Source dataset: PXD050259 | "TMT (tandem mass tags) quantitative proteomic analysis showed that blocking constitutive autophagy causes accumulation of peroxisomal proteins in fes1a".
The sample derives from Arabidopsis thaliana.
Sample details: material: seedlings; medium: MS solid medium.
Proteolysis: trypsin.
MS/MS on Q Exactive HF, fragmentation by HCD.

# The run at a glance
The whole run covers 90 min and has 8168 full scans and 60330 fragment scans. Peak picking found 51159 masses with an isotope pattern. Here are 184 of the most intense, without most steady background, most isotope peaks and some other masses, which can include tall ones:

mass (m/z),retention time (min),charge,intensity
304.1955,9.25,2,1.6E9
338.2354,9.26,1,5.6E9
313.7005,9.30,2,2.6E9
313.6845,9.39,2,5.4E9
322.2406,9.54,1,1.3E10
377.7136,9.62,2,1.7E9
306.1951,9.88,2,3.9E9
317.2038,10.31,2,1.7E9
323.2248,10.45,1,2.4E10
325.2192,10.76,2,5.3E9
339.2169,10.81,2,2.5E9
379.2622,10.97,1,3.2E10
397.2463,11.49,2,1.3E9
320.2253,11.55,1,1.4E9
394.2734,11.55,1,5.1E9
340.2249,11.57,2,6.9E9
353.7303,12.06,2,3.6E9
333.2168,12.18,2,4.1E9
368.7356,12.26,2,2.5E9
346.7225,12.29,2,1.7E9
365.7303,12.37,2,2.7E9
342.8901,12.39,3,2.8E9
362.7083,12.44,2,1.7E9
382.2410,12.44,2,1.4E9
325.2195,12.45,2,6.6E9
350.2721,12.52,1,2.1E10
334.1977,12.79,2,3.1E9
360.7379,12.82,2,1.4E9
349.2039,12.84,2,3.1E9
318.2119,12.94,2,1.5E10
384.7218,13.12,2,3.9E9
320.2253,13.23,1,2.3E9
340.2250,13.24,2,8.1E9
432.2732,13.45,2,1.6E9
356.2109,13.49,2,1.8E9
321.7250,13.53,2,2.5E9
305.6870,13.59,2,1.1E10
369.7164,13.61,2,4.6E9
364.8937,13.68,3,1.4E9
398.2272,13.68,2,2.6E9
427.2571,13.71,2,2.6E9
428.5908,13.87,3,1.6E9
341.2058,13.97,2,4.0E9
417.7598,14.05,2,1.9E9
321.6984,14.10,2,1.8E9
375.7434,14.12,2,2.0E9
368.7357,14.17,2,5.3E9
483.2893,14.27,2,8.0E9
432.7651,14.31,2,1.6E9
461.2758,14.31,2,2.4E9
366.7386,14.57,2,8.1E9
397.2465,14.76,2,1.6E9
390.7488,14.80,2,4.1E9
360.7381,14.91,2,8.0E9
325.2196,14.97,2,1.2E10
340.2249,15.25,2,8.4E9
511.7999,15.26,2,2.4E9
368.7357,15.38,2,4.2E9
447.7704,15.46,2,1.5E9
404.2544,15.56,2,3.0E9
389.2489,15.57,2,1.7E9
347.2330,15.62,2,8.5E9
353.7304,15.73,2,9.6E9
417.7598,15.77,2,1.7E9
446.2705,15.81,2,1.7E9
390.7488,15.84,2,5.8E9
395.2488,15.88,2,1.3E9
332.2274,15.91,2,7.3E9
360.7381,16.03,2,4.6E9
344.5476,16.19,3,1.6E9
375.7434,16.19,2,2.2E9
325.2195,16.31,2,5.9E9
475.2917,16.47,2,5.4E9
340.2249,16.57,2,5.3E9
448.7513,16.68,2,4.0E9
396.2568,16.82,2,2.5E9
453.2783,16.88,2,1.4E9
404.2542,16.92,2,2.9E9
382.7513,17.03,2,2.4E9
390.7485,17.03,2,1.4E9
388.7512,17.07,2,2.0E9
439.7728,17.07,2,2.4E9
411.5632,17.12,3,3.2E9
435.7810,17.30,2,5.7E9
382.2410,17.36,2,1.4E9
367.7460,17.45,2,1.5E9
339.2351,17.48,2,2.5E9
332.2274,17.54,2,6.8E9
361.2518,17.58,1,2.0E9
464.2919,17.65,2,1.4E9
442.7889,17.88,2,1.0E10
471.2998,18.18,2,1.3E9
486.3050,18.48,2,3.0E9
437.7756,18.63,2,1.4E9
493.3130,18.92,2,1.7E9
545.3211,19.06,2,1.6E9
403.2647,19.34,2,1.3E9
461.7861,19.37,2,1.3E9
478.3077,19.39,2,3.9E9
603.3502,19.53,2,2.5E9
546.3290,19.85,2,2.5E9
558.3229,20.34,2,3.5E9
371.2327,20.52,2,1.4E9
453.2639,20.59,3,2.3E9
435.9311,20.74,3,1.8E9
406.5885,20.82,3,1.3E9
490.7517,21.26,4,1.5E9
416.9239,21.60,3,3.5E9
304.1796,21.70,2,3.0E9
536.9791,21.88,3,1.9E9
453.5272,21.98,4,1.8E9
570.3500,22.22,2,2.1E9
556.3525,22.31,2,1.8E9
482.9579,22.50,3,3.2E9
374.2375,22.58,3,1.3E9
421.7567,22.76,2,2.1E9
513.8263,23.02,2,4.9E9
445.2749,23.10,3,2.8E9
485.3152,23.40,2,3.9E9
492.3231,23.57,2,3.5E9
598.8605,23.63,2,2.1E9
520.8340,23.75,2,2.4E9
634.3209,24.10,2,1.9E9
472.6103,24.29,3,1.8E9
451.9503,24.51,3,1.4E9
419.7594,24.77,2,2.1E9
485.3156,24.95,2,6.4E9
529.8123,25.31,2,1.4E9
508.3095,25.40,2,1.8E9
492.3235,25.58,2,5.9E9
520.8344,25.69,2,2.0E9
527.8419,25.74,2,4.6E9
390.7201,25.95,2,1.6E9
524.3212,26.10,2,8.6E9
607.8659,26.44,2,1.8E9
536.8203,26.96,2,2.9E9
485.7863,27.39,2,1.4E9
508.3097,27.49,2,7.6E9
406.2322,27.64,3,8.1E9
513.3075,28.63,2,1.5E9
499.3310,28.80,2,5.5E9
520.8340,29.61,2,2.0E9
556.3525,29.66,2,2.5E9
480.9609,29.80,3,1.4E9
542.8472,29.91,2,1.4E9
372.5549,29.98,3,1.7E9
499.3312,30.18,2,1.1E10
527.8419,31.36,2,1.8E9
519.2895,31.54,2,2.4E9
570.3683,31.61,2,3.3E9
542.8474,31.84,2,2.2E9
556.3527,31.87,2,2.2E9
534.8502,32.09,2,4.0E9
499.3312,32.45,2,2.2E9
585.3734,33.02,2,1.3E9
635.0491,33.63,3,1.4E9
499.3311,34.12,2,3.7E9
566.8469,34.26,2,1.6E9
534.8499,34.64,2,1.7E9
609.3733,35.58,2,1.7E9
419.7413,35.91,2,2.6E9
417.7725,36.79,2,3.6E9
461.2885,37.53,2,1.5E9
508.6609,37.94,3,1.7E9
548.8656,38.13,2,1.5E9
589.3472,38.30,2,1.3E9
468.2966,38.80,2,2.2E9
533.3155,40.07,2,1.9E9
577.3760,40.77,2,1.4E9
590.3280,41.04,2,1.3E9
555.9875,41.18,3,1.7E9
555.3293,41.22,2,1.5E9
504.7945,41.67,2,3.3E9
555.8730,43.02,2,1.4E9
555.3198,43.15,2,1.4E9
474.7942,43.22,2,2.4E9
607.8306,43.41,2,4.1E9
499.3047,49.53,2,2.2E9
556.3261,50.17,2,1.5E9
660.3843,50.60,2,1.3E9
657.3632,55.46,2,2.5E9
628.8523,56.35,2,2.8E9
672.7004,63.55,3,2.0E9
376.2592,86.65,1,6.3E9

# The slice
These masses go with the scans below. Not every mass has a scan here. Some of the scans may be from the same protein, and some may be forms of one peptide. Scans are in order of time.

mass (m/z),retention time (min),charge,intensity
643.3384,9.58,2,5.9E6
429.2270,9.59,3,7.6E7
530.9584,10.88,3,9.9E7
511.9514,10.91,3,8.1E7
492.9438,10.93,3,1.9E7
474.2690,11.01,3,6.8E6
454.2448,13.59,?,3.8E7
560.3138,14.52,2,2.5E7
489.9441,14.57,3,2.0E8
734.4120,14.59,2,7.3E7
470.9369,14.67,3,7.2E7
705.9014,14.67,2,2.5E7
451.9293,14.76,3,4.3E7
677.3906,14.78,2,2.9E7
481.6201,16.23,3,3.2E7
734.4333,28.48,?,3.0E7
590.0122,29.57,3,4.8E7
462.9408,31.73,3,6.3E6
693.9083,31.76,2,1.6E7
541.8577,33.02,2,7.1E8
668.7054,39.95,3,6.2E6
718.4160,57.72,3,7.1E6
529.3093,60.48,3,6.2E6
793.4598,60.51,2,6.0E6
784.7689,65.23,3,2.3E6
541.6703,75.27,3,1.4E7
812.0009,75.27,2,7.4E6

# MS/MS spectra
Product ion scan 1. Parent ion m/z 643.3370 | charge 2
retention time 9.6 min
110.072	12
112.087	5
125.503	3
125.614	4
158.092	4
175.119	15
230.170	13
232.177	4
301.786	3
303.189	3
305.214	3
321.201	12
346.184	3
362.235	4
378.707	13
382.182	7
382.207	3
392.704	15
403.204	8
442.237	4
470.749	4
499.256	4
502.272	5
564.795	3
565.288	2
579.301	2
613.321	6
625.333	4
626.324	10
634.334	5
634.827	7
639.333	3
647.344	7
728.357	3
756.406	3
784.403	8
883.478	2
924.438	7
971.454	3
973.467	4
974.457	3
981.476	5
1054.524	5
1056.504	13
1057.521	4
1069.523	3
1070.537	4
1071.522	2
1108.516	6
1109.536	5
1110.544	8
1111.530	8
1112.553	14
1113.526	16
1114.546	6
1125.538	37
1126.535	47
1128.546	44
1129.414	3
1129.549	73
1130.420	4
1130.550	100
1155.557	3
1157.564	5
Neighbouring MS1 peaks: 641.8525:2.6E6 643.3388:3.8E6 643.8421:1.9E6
Top hit: (tmtpro)-GGGGGGHVGGGGR - very high
Annotated peaks: 175.119 [y1] | 346.184 [y4] | 403.204 [y5] | 502.272 [y6] | 639.333 [y7] | 924.438 [y12] | 362.235 [b1] | 647.344 [b6] | 784.403 [b7] | 392.704 [b7^2+] | 883.478 [b8] | 442.237 [b8^2+] | 470.749 [b9^2+] | 499.256 [b10^2+] | 1054.524 [b11] | 158.092 [y1-NH3] | 756.406 [a7] | 634.334 [prec-H2O^2+] | 634.827 [prec-NH3^2+] | 110.072 [H immonium] | 112.087 [R-NH3 immonium] | 305.214 [whole tag]

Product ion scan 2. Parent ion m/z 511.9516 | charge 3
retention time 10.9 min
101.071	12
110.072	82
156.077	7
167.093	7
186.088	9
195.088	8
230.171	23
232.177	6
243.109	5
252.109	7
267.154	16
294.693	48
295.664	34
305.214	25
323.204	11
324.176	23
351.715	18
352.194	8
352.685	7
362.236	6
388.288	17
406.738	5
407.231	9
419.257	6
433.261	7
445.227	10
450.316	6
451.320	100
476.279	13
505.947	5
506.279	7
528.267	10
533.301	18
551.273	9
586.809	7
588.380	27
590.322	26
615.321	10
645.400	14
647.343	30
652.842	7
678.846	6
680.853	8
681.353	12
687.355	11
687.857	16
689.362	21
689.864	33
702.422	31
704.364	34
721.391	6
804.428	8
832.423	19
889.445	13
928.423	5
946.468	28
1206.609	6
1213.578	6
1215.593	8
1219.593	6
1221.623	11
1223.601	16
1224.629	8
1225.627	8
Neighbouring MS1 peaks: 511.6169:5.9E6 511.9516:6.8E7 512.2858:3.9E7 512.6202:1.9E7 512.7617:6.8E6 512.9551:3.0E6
Top hit: (tmtpro)-GGGGGGGQGGHK(tmtpro) - very high
Annotated peaks: 451.320 [y1] | 588.380 [y2] | 294.693 [y2^2+] | 645.400 [y3] | 323.204 [y3^2+] | 702.422 [y4] | 351.715 [y4^2+] | 586.809 [y11^2+] | 362.236 [b1] | 419.257 [b2] | 476.279 [b3] | 533.301 [b4] | 590.322 [b5] | 647.343 [b6] | 704.364 [b7] | 832.423 [b8] | 889.445 [b9] | 946.468 [b10] | 407.231 [y5-NH3^2+] | 804.428 [a8] | 505.947 [prec-H2O^3+] | 506.279 [prec-NH3^3+] | 167.093 [GH-CO internal] | 186.088 [GQ internal] | 195.088 [GH internal] | 243.109 [GGQ internal] | 252.109 [GGH internal] | 101.071 [Q immonium] | 110.072 [H immonium] | 305.214 [whole tag]

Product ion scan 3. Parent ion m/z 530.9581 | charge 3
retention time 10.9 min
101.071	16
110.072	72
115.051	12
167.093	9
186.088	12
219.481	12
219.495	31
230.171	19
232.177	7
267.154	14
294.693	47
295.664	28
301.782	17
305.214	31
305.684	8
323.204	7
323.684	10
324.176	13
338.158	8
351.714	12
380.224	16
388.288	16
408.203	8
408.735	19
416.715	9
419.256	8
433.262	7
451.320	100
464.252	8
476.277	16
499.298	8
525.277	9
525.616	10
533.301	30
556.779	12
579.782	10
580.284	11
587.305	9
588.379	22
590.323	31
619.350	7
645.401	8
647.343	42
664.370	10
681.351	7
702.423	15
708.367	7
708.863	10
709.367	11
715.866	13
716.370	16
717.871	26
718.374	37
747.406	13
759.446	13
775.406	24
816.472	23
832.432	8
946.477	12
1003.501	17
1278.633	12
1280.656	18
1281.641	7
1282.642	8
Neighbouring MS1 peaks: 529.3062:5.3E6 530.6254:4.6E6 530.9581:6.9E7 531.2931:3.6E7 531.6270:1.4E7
Top hit: (tmtpro)-GGGGGGQGGGGHK(tmtpro) - very high
Annotated peaks: 451.320 [y1] | 588.379 [y2] | 294.693 [y2^2+] | 645.401 [y3] | 323.204 [y3^2+] | 702.423 [y4] | 351.714 [y4^2+] | 759.446 [y5] | 380.224 [y5^2+] | 816.472 [y6] | 408.735 [y6^2+] | 419.256 [b2] | 476.277 [b3] | 533.301 [b4] | 590.323 [b5] | 647.343 [b6] | 775.406 [b7] | 832.432 [b8] | 946.477 [b10] | 464.252 [y7-NH3^2+] | 619.350 [a6] | 747.406 [a7] | 525.277 [prec-NH3^3+] | 115.051 [GG internal] | 186.088 [GQ internal] | 101.071 [Q immonium] | 110.072 [H immonium] | 305.214 [whole tag] | 525.616 [prec-NH3^3+ M+1]

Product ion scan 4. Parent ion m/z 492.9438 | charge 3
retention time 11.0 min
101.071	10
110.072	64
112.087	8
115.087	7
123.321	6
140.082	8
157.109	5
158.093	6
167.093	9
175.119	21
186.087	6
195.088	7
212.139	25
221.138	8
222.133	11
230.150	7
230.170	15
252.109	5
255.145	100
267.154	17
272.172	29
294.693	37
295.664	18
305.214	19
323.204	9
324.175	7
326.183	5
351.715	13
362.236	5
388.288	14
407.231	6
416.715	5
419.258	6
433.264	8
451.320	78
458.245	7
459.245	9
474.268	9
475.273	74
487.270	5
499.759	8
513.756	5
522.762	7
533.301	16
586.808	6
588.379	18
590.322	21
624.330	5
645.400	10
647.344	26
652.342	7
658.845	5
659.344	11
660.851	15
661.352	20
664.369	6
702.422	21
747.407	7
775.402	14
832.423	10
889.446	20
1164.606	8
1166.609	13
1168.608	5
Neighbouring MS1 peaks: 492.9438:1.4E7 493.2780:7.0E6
Against scan 2, the neutral mass is about 57.02 Da lighter. Shared peaks include scan 2's b6, y1, y2, y2^2+, y3, y3^2+, y4 and y4^2+. Shifted by that mass: that scan's b8 to 775.402 (b7 here), b9 to 832.423 (b8 here), b10 to 889.446 (b9 here).
Top hit: (tmtpro)-GGGGGGQGGHK(tmtpro) - very high
Annotated peaks: 451.320 [y1] | 588.379 [y2] | 294.693 [y2^2+] | 645.400 [y3] | 323.204 [y3^2+] | 702.422 [y4] | 351.715 [y4^2+] | 362.236 [b1] | 419.258 [b2] | 533.301 [b4] | 590.322 [b5] | 647.344 [b6] | 775.402 [b7] | 832.423 [b8] | 889.446 [b9] | 513.756 [b10^2+] | 407.231 [y5-NH3^2+] | 747.407 [a7] | 487.270 [prec-NH3^3+] | 252.109 [GGH internal] | 101.071 [Q immonium] | 110.072 [H immonium] | 305.214 [whole tag]

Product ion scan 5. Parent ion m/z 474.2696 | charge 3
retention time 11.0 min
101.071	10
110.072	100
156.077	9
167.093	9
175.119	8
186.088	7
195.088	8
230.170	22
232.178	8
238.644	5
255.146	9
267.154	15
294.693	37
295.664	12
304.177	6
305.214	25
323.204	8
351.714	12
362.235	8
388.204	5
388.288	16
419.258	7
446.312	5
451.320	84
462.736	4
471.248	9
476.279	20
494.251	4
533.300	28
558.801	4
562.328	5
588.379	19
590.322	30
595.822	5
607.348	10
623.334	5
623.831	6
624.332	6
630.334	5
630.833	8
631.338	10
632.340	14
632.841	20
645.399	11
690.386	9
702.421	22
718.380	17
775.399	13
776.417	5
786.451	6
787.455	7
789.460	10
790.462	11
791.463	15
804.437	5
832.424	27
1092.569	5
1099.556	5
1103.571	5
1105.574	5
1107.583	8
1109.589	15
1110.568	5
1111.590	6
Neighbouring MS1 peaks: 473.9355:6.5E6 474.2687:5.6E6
Top hit: (tmtpro)-GGGGGQGGHK(tmtpro) as its M+1 isotope - very high
Annotated peaks: 451.320 [y1] | 588.379 [y2] | 294.693 [y2^2+] | 645.399 [y3] | 323.204 [y3^2+] | 702.421 [y4] | 351.714 [y4^2+] | 362.235 [b1] | 419.258 [b2] | 476.279 [b3] | 533.300 [b4] | 590.322 [b5] | 718.380 [b6] | 775.399 [b7] | 832.424 [b8] | 562.328 [a5] | 690.386 [a6] | 167.093 [GH-CO internal] | 186.088 [GQ internal] | 195.088 [GH internal] | 101.071 [Q immonium] | 110.072 [H immonium] | 305.214 [whole tag]

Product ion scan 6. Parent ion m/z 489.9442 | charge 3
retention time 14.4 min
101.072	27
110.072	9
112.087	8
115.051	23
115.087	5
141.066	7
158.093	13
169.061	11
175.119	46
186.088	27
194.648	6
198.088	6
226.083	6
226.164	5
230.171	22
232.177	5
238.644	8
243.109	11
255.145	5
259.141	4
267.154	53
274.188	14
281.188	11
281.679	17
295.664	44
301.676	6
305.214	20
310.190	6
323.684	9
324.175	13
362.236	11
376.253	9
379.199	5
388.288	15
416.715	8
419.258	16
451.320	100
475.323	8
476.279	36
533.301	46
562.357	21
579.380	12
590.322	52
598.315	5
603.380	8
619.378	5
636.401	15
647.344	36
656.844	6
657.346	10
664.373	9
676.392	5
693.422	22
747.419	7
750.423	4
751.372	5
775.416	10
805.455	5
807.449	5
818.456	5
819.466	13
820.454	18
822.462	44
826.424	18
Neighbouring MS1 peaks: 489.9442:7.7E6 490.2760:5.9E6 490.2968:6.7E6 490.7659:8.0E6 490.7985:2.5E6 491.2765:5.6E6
Top hit: (tmtpro)-GGGGGGQGGQK(tmtpro) - very high
Annotated peaks: 451.320 [y1] | 226.164 [y1^2+] | 579.380 [y2] | 636.401 [y3] | 693.422 [y4] | 362.236 [b1] | 419.258 [b2] | 476.279 [b3] | 533.301 [b4] | 590.322 [b5] | 647.344 [b6] | 562.357 [y2-NH3] | 281.679 [y2-NH3^2+] | 619.378 [y3-NH3] | 310.190 [y3-NH3^2+] | 676.392 [y4-NH3] | 243.109 [GGQ internal] | 101.072 [Q immonium] | 305.214 [whole tag]

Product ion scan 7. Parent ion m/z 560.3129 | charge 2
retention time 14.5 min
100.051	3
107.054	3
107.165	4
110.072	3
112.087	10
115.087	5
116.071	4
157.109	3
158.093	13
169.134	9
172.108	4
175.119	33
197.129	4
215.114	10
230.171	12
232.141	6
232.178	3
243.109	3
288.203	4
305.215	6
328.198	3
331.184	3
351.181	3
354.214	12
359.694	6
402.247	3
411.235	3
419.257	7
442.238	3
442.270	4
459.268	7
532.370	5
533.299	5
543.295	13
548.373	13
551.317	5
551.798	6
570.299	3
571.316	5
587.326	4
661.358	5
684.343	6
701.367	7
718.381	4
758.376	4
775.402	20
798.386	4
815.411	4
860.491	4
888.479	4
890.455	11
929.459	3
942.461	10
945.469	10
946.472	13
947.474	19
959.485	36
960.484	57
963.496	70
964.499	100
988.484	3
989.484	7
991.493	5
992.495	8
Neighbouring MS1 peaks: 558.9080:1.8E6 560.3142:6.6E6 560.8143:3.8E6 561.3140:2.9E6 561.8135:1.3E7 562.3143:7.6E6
Top hit: (tmtpro)-NNQGGIGR - very high
Annotated peaks: 175.119 [y1] | 232.141 [y2] | 402.247 [y4] | 459.268 [y5] | 587.326 [y6] | 701.367 [y7] | 419.257 [b1] | 533.299 [b2] | 661.358 [b3] | 718.381 [b4] | 775.402 [b5] | 888.479 [b6] | 157.109 [y1-H2O] | 158.093 [y1-NH3] | 215.114 [y2-NH3] | 328.198 [y3-NH3] | 442.238 [y5-NH3] | 570.299 [y6-NH3] | 684.343 [y7-NH3] | 758.376 [b5-NH3] | 860.491 [a6] | 551.798 [prec-NH3^2+] | 243.109 [QGG internal] | 112.087 [R-NH3 immonium] | 305.215 [whole tag]

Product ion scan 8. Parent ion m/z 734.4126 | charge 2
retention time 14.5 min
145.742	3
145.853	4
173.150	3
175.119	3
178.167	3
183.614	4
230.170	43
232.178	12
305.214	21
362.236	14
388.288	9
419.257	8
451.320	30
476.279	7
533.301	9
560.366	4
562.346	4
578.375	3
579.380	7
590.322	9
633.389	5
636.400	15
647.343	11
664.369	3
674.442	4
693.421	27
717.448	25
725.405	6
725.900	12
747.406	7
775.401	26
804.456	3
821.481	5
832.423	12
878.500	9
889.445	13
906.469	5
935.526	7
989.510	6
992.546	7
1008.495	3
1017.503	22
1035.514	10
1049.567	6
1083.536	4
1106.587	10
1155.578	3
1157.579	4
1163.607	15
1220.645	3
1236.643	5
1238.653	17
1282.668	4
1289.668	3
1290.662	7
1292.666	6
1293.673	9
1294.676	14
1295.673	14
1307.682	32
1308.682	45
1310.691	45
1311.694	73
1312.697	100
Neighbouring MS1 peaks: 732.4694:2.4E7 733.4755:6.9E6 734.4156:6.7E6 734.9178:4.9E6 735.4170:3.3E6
The same neutral mass as scan 6, at another charge and at about the same time. Shared peaks include that scan's b3, b4, b5, b6, y1, y2, y3 and y4.
Top hit: (tmtpro)-GGGGGGQGGQK(tmtpro) - very high
Annotated peaks: 451.320 [y1] | 579.380 [y2] | 636.400 [y3] | 693.421 [y4] | 821.481 [y5] | 878.500 [y6] | 935.526 [y7] | 992.546 [y8] | 1049.567 [y9] | 1106.587 [y10] | 362.236 [b1] | 419.257 [b2] | 476.279 [b3] | 533.301 [b4] | 590.322 [b5] | 647.343 [b6] | 775.401 [b7] | 832.423 [b8] | 889.445 [b9] | 1017.503 [b10] | 804.456 [y5-NH3] | 747.406 [a7] | 989.510 [a10] | 725.405 [prec-H2O^2+] | 725.900 [prec-NH3^2+] | 305.214 [whole tag]

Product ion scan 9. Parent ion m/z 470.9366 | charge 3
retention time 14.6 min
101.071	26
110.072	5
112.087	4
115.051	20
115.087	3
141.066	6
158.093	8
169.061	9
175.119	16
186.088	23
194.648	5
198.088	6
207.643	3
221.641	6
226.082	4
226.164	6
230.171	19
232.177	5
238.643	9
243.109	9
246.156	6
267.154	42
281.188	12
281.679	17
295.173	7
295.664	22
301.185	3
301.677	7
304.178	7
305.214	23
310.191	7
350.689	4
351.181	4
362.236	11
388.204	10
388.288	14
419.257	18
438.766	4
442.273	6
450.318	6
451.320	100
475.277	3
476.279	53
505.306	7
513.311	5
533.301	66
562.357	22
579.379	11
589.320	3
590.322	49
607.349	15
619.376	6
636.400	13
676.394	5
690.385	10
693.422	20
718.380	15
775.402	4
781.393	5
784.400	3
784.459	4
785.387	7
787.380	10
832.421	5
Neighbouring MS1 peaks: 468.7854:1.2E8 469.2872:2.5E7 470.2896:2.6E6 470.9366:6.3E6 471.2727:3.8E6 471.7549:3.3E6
Relative to scan 8, the neutral mass is about 57.02 Da lighter. Shared peaks include that scan's b2, b3, b4, b5, y1, y2, y3 and y4. Shifted by that mass: that scan's b7 to 718.380 (b6 here), b8 to 775.402 (b7 here), b9 to 832.421 (b8 here).
Top hit: (tmtpro)-GGGGGQGGQK(tmtpro) - very high
Annotated peaks: 451.320 [y1] | 226.164 [y1^2+] | 579.379 [y2] | 636.400 [y3] | 693.422 [y4] | 362.236 [b1] | 419.257 [b2] | 476.279 [b3] | 533.301 [b4] | 590.322 [b5] | 718.380 [b6] | 775.402 [b7] | 832.421 [b8] | 562.357 [y2-NH3] | 281.679 [y2-NH3^2+] | 619.376 [y3-NH3] | 310.191 [y3-NH3^2+] | 676.394 [y4-NH3] | 505.306 [a4] | 690.385 [a6] | 115.051 [GG internal] | 158.093 [GQ-CO internal] | 186.088 [GQ internal] | 243.109 [GGQ internal] | 101.071 [Q immonium] | 305.214 [whole tag]

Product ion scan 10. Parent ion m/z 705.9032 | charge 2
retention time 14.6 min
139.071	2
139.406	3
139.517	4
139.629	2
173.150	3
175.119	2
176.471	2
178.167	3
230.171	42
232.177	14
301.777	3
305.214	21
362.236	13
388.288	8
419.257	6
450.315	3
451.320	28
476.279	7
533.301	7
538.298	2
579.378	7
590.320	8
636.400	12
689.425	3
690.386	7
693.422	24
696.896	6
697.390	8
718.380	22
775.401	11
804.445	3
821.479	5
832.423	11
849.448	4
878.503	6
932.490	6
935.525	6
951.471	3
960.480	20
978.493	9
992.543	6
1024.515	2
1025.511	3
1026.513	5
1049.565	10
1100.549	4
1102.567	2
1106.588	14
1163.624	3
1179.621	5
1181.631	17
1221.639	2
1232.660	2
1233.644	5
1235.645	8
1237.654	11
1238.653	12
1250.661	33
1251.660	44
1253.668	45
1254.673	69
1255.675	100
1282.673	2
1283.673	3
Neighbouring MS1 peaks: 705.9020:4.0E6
The same neutral mass as scan 9, in a different charge state and at about the same time. The peaks in common include scan 9's b5, b6, b7, b8, y1, y2, y3 and y4.
Top hit: (tmtpro)-GGGGGQGGQK(tmtpro) - very high
Annotated peaks: 451.320 [y1] | 579.378 [y2] | 636.400 [y3] | 693.422 [y4] | 821.479 [y5] | 878.503 [y6] | 935.525 [y7] | 992.543 [y8] | 1049.565 [y9] | 362.236 [b1] | 419.257 [b2] | 476.279 [b3] | 533.301 [b4] | 590.320 [b5] | 718.380 [b6] | 775.401 [b7] | 832.423 [b8] | 960.480 [b9] | 690.386 [a6] | 932.490 [a9] | 696.896 [prec-H2O^2+] | 697.390 [prec-NH3^2+] | 305.214 [whole tag]

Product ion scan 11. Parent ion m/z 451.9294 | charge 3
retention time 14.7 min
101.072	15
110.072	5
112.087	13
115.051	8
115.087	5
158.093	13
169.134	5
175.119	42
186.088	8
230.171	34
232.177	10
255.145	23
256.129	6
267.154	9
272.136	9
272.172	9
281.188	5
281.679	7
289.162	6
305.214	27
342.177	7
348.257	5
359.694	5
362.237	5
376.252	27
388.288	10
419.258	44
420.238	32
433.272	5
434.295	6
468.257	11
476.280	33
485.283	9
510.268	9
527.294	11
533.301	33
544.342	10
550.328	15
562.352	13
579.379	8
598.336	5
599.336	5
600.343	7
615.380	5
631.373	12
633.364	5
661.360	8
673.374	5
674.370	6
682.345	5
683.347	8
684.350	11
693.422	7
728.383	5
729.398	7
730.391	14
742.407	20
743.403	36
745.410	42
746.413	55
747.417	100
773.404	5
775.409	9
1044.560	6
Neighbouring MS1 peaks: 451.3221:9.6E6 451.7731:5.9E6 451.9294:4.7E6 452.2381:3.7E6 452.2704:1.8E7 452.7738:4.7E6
Against scan 9, the neutral mass is about 57.02 Da lighter. The peaks in common include that scan's b1, b2, b3, b4, y2 and y4. Moved by the same mass: scan 9's b6 to 661.360 (b5 here), b8 to 775.409 (b7 here).
Top hit: (tmtpro)-GGGGQGGQK(tmtpro) - very high
Annotated peaks: 579.379 [y2] | 693.422 [y4] | 362.237 [b1] | 419.258 [b2] | 476.280 [b3] | 533.301 [b4] | 661.360 [b5] | 775.409 [b7] | 434.295 [y1-NH3] | 562.352 [y2-NH3] | 281.679 [y2-NH3^2+] | 633.364 [a5] | 101.072 [Q immonium] | 305.214 [whole tag]

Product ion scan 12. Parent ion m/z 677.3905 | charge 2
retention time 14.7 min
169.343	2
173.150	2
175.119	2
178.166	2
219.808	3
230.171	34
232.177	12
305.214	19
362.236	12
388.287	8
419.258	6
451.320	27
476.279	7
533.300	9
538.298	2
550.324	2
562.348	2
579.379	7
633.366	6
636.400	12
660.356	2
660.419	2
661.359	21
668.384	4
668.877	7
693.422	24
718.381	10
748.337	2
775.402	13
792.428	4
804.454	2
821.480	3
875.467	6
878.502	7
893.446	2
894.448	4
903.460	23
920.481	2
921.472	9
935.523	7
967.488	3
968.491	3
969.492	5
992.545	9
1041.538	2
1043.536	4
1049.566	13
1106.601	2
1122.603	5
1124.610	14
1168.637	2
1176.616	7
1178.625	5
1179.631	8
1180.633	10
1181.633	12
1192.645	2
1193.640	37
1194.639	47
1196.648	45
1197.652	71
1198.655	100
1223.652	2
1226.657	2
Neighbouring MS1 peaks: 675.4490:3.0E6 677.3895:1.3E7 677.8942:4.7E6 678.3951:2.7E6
The same neutral mass as scan 11, at another charge and at about the same time. Shared peaks include that scan's b1, b2, b3, b4, b5, b7, y2 and y4.
Top hit: (tmtpro)-GGGGQGGQK(tmtpro) - very high
Annotated peaks: 451.320 [y1] | 579.379 [y2] | 636.400 [y3] | 693.422 [y4] | 821.480 [y5] | 878.502 [y6] | 935.523 [y7] | 992.545 [y8] | 362.236 [b1] | 419.258 [b2] | 476.279 [b3] | 533.300 [b4] | 661.359 [b5] | 718.381 [b6] | 775.402 [b7] | 903.460 [b8] | 562.348 [y2-NH3] | 804.454 [y5-NH3] | 633.366 [a5] | 875.467 [a8] | 668.384 [prec-H2O^2+] | 668.877 [prec-NH3^2+] | 305.214 [whole tag]

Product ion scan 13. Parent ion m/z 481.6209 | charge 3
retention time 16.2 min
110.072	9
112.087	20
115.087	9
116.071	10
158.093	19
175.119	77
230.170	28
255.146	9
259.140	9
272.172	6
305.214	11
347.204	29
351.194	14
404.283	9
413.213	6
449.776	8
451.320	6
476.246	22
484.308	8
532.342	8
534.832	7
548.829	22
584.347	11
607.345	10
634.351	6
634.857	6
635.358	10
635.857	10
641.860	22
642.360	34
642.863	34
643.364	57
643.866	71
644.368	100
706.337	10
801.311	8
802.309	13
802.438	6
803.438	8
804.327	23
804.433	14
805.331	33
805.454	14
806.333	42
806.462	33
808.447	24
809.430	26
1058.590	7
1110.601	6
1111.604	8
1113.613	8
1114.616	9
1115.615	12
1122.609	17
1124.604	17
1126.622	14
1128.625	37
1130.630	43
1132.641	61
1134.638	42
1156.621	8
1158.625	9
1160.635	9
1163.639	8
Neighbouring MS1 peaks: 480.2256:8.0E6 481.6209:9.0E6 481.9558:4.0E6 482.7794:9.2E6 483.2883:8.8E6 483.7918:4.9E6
Top hit: (tmtpro)-K(tmtpro)TEEATR - very high
Annotated peaks: 175.119 [y1] | 347.204 [y3] | 476.246 [y4] | 706.337 [y6] | 484.308 [b3^2+] | 548.829 [b4^2+] | 584.347 [b5^2+] | 158.093 [y1-NH3] | 259.140 [y2-NH3] | 112.087 [R-NH3 immonium] | 305.214 [whole tag]

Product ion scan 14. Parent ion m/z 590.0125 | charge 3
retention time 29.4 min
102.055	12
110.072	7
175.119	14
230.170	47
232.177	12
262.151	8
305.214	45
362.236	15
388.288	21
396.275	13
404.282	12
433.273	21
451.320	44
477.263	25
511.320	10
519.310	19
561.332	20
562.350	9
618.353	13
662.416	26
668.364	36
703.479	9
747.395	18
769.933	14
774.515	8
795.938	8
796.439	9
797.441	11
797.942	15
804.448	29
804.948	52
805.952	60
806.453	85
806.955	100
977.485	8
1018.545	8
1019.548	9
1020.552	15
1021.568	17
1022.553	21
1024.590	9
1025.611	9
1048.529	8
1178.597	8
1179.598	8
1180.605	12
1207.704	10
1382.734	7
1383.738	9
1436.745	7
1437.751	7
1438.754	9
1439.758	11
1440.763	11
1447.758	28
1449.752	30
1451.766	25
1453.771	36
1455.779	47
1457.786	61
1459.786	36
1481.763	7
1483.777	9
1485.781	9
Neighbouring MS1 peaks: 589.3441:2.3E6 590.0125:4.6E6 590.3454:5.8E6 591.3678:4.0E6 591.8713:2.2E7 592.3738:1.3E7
Top hit: (tmtpro)-GAQGETEALRK(tmtpro) - high
Annotated peaks: 451.320 [y1] | 396.275 [y4^2+] | 511.320 [y6^2+] | 1207.704 [y8] | 362.236 [b1] | 433.273 [b2] | 561.332 [b3] | 618.353 [b4] | 747.395 [b5] | 977.485 [b7] | 1048.529 [b8] | 703.479 [y3-NH3] | 774.515 [y4-NH3] | 102.055 [E immonium] | 305.214 [whole tag]

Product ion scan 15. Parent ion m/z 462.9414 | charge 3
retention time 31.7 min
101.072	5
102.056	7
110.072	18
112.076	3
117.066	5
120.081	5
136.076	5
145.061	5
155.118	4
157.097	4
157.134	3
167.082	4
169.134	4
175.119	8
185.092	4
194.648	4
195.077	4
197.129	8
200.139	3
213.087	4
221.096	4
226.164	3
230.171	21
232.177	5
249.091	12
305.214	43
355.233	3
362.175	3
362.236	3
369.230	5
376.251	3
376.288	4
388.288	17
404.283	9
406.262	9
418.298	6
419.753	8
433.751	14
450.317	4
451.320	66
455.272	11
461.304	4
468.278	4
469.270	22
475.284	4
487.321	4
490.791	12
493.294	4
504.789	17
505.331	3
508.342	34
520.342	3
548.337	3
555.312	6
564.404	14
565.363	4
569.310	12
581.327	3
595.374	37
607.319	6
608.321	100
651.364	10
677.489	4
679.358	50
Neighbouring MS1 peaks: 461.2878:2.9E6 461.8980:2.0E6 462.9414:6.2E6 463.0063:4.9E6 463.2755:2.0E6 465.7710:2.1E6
Top hit: (tmtpro)-TSDAISGK(tmtpro) - very high
Annotated peaks: 451.320 [y1] | 226.164 [y1^2+] | 508.342 [y2] | 595.374 [y3] | 406.262 [b1] | 493.294 [b2] | 608.321 [b3] | 679.358 [b4] | 475.284 [b2-H2O] | 651.364 [a4] | 117.066 [SG-CO internal] | 145.061 [SG internal] | 305.214 [whole tag]

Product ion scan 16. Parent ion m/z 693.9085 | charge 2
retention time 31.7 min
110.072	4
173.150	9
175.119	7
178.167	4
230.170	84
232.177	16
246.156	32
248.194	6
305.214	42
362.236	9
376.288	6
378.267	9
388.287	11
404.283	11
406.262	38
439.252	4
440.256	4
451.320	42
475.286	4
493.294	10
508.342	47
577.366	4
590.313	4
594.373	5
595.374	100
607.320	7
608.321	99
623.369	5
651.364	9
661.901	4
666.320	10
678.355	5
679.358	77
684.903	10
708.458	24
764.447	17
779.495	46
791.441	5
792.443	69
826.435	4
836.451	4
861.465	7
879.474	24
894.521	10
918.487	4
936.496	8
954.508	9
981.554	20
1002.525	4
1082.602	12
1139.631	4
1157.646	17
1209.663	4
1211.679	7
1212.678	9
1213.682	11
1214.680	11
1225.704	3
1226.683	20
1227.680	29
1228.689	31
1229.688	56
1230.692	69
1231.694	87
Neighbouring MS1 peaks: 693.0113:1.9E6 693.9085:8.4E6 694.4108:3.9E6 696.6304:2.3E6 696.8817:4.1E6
Same neutral mass as scan 15, in a different charge state and at about the same time. Recurring here: that scan's b1, b2, b3, b4, y1, y2 and y3.
Top hit: (tmtpro)-TSDAISGK(tmtpro) - very high
Annotated peaks: 451.320 [y1] | 508.342 [y2] | 595.374 [y3] | 708.458 [y4] | 779.495 [y5] | 894.521 [y6] | 981.554 [y7] | 406.262 [b1] | 493.294 [b2] | 608.321 [b3] | 679.358 [b4] | 792.443 [b5] | 879.474 [b6] | 936.496 [b7] | 577.366 [y3-H2O] | 439.252 [y6-NH3^2+] | 475.286 [b2-H2O] | 590.313 [b3-H2O] | 861.465 [b6-H2O] | 918.487 [b7-H2O] | 378.267 [a1] | 651.364 [a4] | 764.447 [a5] | 684.903 [prec-H2O^2+] | 305.214 [whole tag]

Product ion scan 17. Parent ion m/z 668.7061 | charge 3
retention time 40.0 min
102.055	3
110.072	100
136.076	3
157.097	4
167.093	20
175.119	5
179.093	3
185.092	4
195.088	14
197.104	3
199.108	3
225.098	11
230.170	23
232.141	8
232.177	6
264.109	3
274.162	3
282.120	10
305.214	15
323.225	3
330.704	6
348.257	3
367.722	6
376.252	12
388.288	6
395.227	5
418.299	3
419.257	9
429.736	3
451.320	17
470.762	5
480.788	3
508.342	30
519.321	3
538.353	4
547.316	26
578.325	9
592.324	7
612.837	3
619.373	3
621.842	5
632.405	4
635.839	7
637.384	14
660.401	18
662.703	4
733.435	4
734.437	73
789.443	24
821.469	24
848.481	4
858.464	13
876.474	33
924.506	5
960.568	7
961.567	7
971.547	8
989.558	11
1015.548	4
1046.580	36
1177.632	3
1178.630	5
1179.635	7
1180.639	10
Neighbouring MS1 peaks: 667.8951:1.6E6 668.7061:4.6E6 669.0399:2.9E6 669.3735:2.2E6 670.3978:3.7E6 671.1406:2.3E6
Top hit: (tmtpro)-NQLESIGHSPEGK(tmtpro) - very high
Annotated peaks: 451.320 [y1] | 508.342 [y2] | 637.384 [y3] | 734.437 [y4] | 367.722 [y4^2+] | 821.469 [y5] | 1015.548 [y7] | 419.257 [b1] | 547.316 [b2] | 660.401 [b3] | 789.443 [b4] | 876.474 [b5] | 989.558 [b6] | 1046.580 [b7] | 592.324 [b8^2+] | 635.839 [b9^2+] | 619.373 [y3-H2O] | 470.762 [y6-H2O^2+] | 858.464 [b5-H2O] | 971.547 [b6-H2O] | 519.321 [a2] | 632.405 [a3] | 848.481 [a5] | 961.567 [a6] | 662.703 [prec-H2O^3+] | 157.097 [SP-CO internal] | 167.093 [GH-CO internal] | 185.092 [SP internal] | 195.088 [GH internal] | 197.104 [HS-CO internal] | 225.098 [HS internal] | 264.109 [GHS-H2O internal] | 282.120 [GHS internal] | 102.055 [E immonium] | 110.072 [H immonium] | 305.214 [whole tag]

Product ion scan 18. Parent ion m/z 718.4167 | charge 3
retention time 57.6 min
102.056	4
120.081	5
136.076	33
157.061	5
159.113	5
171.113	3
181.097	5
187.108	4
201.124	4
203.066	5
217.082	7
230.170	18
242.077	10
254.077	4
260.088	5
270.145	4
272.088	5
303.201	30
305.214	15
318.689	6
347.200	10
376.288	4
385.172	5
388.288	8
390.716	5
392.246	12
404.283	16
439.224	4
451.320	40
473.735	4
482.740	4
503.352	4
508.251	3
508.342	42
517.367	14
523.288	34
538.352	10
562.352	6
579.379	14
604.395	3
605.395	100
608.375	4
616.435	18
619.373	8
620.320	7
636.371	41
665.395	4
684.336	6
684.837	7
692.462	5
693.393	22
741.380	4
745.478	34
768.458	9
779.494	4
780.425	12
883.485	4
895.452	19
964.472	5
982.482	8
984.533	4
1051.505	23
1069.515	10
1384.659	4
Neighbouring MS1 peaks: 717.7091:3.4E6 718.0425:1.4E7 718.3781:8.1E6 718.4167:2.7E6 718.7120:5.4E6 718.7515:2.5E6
Top hit: (tmtpro)-VIVEPTAN(deam)GTSSLQK(tmtpro) - high
Annotated peaks: 451.320 [y1] | 579.379 [y2] | 692.462 [y3] | 779.494 [y4] | 404.283 [b1] | 517.367 [b2] | 616.435 [b3] | 745.478 [b4] | 562.352 [y2-NH3] | 376.288 [a1] | 102.056 [E immonium] | 305.214 [whole tag]

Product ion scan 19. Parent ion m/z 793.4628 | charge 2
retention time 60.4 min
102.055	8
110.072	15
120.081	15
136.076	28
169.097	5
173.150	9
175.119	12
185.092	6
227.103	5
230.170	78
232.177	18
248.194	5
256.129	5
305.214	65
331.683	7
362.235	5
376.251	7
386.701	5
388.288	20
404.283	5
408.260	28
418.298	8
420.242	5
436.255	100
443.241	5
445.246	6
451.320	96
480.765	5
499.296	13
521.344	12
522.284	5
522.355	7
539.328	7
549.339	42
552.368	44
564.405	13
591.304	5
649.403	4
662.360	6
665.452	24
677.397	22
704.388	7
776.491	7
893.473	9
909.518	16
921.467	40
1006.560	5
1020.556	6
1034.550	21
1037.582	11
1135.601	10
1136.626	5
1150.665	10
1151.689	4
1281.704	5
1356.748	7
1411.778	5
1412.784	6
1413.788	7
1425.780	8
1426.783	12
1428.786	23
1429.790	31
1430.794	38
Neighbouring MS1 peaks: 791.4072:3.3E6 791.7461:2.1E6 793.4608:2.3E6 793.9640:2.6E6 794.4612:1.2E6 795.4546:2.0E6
Top hit: (tmtpro)-MIQDELTK(tmtpro) - very high
Annotated peaks: 451.320 [y1] | 552.368 [y2] | 665.452 [y3] | 909.518 [y5] | 1037.582 [y6] | 1150.665 [y7] | 436.255 [b1] | 549.339 [b2] | 677.397 [b3] | 921.467 [b5] | 1034.550 [b6] | 1135.601 [b7] | 776.491 [y4-H2O] | 1020.556 [y6-NH3] | 408.260 [a1] | 521.344 [a2] | 649.403 [a3] | 893.473 [a5] | 1006.560 [a6] | 102.055 [E immonium] | 305.214 [whole tag]

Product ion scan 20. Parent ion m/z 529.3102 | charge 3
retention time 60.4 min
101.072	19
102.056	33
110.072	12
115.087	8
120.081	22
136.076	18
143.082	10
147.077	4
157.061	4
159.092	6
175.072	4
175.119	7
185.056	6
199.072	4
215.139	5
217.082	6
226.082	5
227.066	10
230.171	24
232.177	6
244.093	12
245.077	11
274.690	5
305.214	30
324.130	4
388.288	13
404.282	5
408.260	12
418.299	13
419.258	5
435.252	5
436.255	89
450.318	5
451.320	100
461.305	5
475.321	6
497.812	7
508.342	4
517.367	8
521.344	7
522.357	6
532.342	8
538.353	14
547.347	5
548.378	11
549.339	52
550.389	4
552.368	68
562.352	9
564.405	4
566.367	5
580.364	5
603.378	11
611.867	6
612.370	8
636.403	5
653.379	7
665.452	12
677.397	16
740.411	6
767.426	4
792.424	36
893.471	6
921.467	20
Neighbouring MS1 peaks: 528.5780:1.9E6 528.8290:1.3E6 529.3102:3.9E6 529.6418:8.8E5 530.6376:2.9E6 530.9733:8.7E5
Same neutral mass as scan 19, in a different charge state and at about the same time. Recurring here: scan 19's b1, b2, b3, b5, y1, y2 and y3.
Top hit: (tmtpro)-MIQDELTK(tmtpro) - very high
Annotated peaks: 451.320 [y1] | 552.368 [y2] | 665.452 [y3] | 436.255 [b1] | 549.339 [b2] | 677.397 [b3] | 792.424 [b4] | 921.467 [b5] | 408.260 [a1] | 521.344 [a2] | 893.471 [a5] | 215.139 [LT internal] | 217.082 [DE-CO internal] | 227.066 [DE-H2O internal] | 244.093 [QD internal] | 245.077 [DE internal] | 101.072 [Q immonium] | 102.056 [E immonium] | 305.214 [whole tag]

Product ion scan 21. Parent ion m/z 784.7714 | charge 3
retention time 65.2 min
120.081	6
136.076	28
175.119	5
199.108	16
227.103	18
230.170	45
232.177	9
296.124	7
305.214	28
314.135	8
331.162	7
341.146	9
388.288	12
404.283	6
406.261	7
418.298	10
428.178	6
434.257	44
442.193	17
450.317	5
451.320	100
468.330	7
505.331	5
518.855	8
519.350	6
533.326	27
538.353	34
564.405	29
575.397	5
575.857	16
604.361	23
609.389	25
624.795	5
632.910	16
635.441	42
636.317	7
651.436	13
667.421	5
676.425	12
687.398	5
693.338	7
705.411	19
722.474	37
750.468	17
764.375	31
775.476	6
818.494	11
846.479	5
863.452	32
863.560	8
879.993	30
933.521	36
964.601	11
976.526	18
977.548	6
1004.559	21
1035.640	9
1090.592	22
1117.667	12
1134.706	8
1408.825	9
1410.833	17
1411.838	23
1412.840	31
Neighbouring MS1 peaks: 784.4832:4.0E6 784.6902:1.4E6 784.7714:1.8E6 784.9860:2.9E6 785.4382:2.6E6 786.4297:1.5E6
Top hit: (tmtpro)-SEDGAVLNPTDQVLASK(tmtpro) - very high
Annotated peaks: 451.320 [y1] | 538.353 [y2] | 609.389 [y3] | 722.474 [y4] | 636.317 [b3] | 693.338 [b4] | 764.375 [b5] | 976.526 [b7] | 296.124 [PTD-H2O internal] | 314.135 [PTD internal] | 428.178 [NPTD internal] | 442.193 [PTDQ internal] | 305.214 [whole tag]
Likely also present: (tmtpro)-EVATLDALK(tmtpro)/2 at m/z 784.48, with 533.326 [b2] | 564.405 [y2] | 604.361 [b3] | 635.441 [y3] | 705.411 [b4] | 750.468 [y4] | 818.494 [b5] | 933.521 [b6] | 964.601 [y6] | 1004.559 [b7] | 1035.640 [y7] | 1134.706 [y8]

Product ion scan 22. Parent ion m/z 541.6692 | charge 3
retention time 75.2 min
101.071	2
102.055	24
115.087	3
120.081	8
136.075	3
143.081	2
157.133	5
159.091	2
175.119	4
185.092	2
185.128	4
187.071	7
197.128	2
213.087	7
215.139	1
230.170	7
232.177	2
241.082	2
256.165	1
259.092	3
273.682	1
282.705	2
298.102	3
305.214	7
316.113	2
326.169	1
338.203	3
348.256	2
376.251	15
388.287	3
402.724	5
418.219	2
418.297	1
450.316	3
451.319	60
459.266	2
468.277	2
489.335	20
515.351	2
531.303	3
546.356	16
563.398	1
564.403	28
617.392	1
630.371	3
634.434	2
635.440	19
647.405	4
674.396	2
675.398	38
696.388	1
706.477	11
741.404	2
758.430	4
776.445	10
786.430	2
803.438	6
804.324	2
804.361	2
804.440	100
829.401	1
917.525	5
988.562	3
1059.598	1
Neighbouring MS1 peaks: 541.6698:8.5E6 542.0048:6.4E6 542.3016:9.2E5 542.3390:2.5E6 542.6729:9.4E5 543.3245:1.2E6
Top hit: (tmtpro)-ALGEEIAALK(tmtpro) - very high
Annotated peaks: 451.319 [y1] | 564.403 [y2] | 282.705 [y2^2+] | 635.440 [y3] | 706.477 [y4] | 376.251 [b1] | 489.335 [b2] | 546.356 [b3] | 675.398 [b4] | 804.440 [b5] | 917.525 [b6] | 988.562 [b7] | 1059.598 [b8] | 786.430 [b5-H2O] | 348.256 [a1] | 647.405 [a4] | 776.445 [a5] | 115.087 [AA-CO internal] | 143.081 [AA internal] | 157.133 [IA-CO internal] | 185.128 [IA internal] | 187.071 [GE internal] | 241.082 [EE-H2O internal] | 256.165 [IAA internal] | 259.092 [EE internal] | 298.102 [GEE-H2O internal] | 316.113 [GEE internal] | 102.055 [E immonium] | 305.214 [whole tag]

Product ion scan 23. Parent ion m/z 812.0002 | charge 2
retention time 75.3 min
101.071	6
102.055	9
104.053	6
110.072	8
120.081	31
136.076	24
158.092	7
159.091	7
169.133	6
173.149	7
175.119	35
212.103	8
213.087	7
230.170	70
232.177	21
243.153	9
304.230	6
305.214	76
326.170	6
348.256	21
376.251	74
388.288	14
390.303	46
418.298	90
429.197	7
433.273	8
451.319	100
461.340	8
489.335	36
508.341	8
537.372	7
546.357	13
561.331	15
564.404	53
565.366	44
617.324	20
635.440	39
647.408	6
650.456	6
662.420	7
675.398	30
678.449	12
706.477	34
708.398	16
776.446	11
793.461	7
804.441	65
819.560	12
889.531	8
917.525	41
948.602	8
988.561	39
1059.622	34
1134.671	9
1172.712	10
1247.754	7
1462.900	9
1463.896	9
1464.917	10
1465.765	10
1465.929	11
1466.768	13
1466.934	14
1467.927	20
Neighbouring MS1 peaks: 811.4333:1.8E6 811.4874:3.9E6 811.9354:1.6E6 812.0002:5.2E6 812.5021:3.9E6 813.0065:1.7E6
The same neutral mass as scan 22, at another charge and at about the same time. The peaks in common include scan 22's b4, b5, b6, b7, y1, y2, y3 and y4.
Top hit: (tmtpro)-ALGEEIAALK(tmtpro) - very high
Annotated peaks: 451.319 [y1] | 564.404 [y2] | 635.440 [y3] | 706.477 [y4] | 819.560 [y5] | 948.602 [y6] | 1134.671 [y8] | 1247.754 [y9] | 376.251 [b1] | 489.335 [b2] | 546.357 [b3] | 675.398 [b4] | 804.441 [b5] | 917.525 [b6] | 988.561 [b7] | 348.256 [a1] | 461.340 [a2] | 647.408 [a4] | 776.446 [a5] | 889.531 [a6] | 429.197 [LGEE internal] | 102.055 [E immonium] | 305.214 [whole tag]

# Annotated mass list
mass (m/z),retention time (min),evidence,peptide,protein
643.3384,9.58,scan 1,(tmtpro)-GGGGGGHVGGGGR,Uncharacterized protein (A0A5S9WXD5)
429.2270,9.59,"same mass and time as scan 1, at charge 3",(tmtpro)-GGGGGGHVGGGGR,Uncharacterized protein (A0A5S9WXD5)
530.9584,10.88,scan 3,(tmtpro)-GGGGGGQGGGGHK(tmtpro),Uncharacterized protein (A0A5S9WXD5)
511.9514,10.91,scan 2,(tmtpro)-GGGGGGGQGGHK(tmtpro),Uncharacterized protein (A0A5S9WXD5)
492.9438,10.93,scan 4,(tmtpro)-GGGGGGQGGHK(tmtpro),Uncharacterized protein (A0A5S9WXD5)
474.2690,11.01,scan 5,(tmtpro)-GGGGGQGGHK(tmtpro) as its M+1 isotope,Uncharacterized protein (A0A5S9WXD5)
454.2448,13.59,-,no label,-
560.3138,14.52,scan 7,(tmtpro)-NNQGGIGR,Uncharacterized protein (A0A5S9WXD5)
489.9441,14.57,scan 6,(tmtpro)-GGGGGGQGGQK(tmtpro),Uncharacterized protein (A0A5S9WXD5)
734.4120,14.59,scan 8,(tmtpro)-GGGGGGQGGQK(tmtpro),Uncharacterized protein (A0A5S9WXD5)
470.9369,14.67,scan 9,(tmtpro)-GGGGGQGGQK(tmtpro),Uncharacterized protein (A0A5S9WXD5)
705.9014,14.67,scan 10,(tmtpro)-GGGGGQGGQK(tmtpro),Uncharacterized protein (A0A5S9WXD5)
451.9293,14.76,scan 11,(tmtpro)-GGGGQGGQK(tmtpro),Uncharacterized protein (A0A5S9WXD5)
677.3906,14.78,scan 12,(tmtpro)-GGGGQGGQK(tmtpro),Uncharacterized protein (A0A5S9WXD5)
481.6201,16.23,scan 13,(tmtpro)-K(tmtpro)TEEATR,DEK4
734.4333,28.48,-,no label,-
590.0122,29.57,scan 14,(tmtpro)-GAQGETEALRK(tmtpro),Prolamin-like domain-containing protein (A0A654G7U9)
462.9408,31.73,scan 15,(tmtpro)-TSDAISGK(tmtpro),DEK4
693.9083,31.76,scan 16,(tmtpro)-TSDAISGK(tmtpro),DEK4
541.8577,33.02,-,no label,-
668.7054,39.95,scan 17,(tmtpro)-NQLESIGHSPEGK(tmtpro),Prolamin-like domain-containing protein (A0A654G7U9)
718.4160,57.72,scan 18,(tmtpro)-VIVEPTAN(deam)GTSSLQK(tmtpro),DEK4
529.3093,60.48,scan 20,(tmtpro)-MIQDELTK(tmtpro),DEK4
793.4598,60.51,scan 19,(tmtpro)-MIQDELTK(tmtpro),DEK4
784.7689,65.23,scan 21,(tmtpro)-SEDGAVLNPTDQVLASK(tmtpro),Prolamin-like domain-containing protein (A0A654G7U9)
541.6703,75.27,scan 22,(tmtpro)-ALGEEIAALK(tmtpro),Prolamin-like domain-containing protein (A0A654G7U9)
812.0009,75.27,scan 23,(tmtpro)-ALGEEIAALK(tmtpro),Prolamin-like domain-containing protein (A0A654G7U9)

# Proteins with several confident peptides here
- Scans 1, 2, 3, 4, 5, 6, 7, 8, 9, 10, 11 and 12: 9 peptides of Uncharacterized protein (C24_LOCUS7448, A0A5S9WXD5). These scans cover residues 75-82, 89-99, 209-231, 244-256 and 267-279 of its 309 residues.
- Scans 13, 15, 16, 18, 19 and 20: 4 peptides of DEK domain-containing chromatin-associated protein 4 (DEK4, F4K4Y5). These scans cover residues 8-30, 510-516 and 734-741 of its 778 residues.
- Scans 14, 17, 21, 22 and 23: 4 peptides of Prolamin-like domain-containing protein (AN1_LOCUS24443, A0A654G7U9). These scans cover residues 70-86, 144-153, 172-182 and 203-215 of its 351 residues.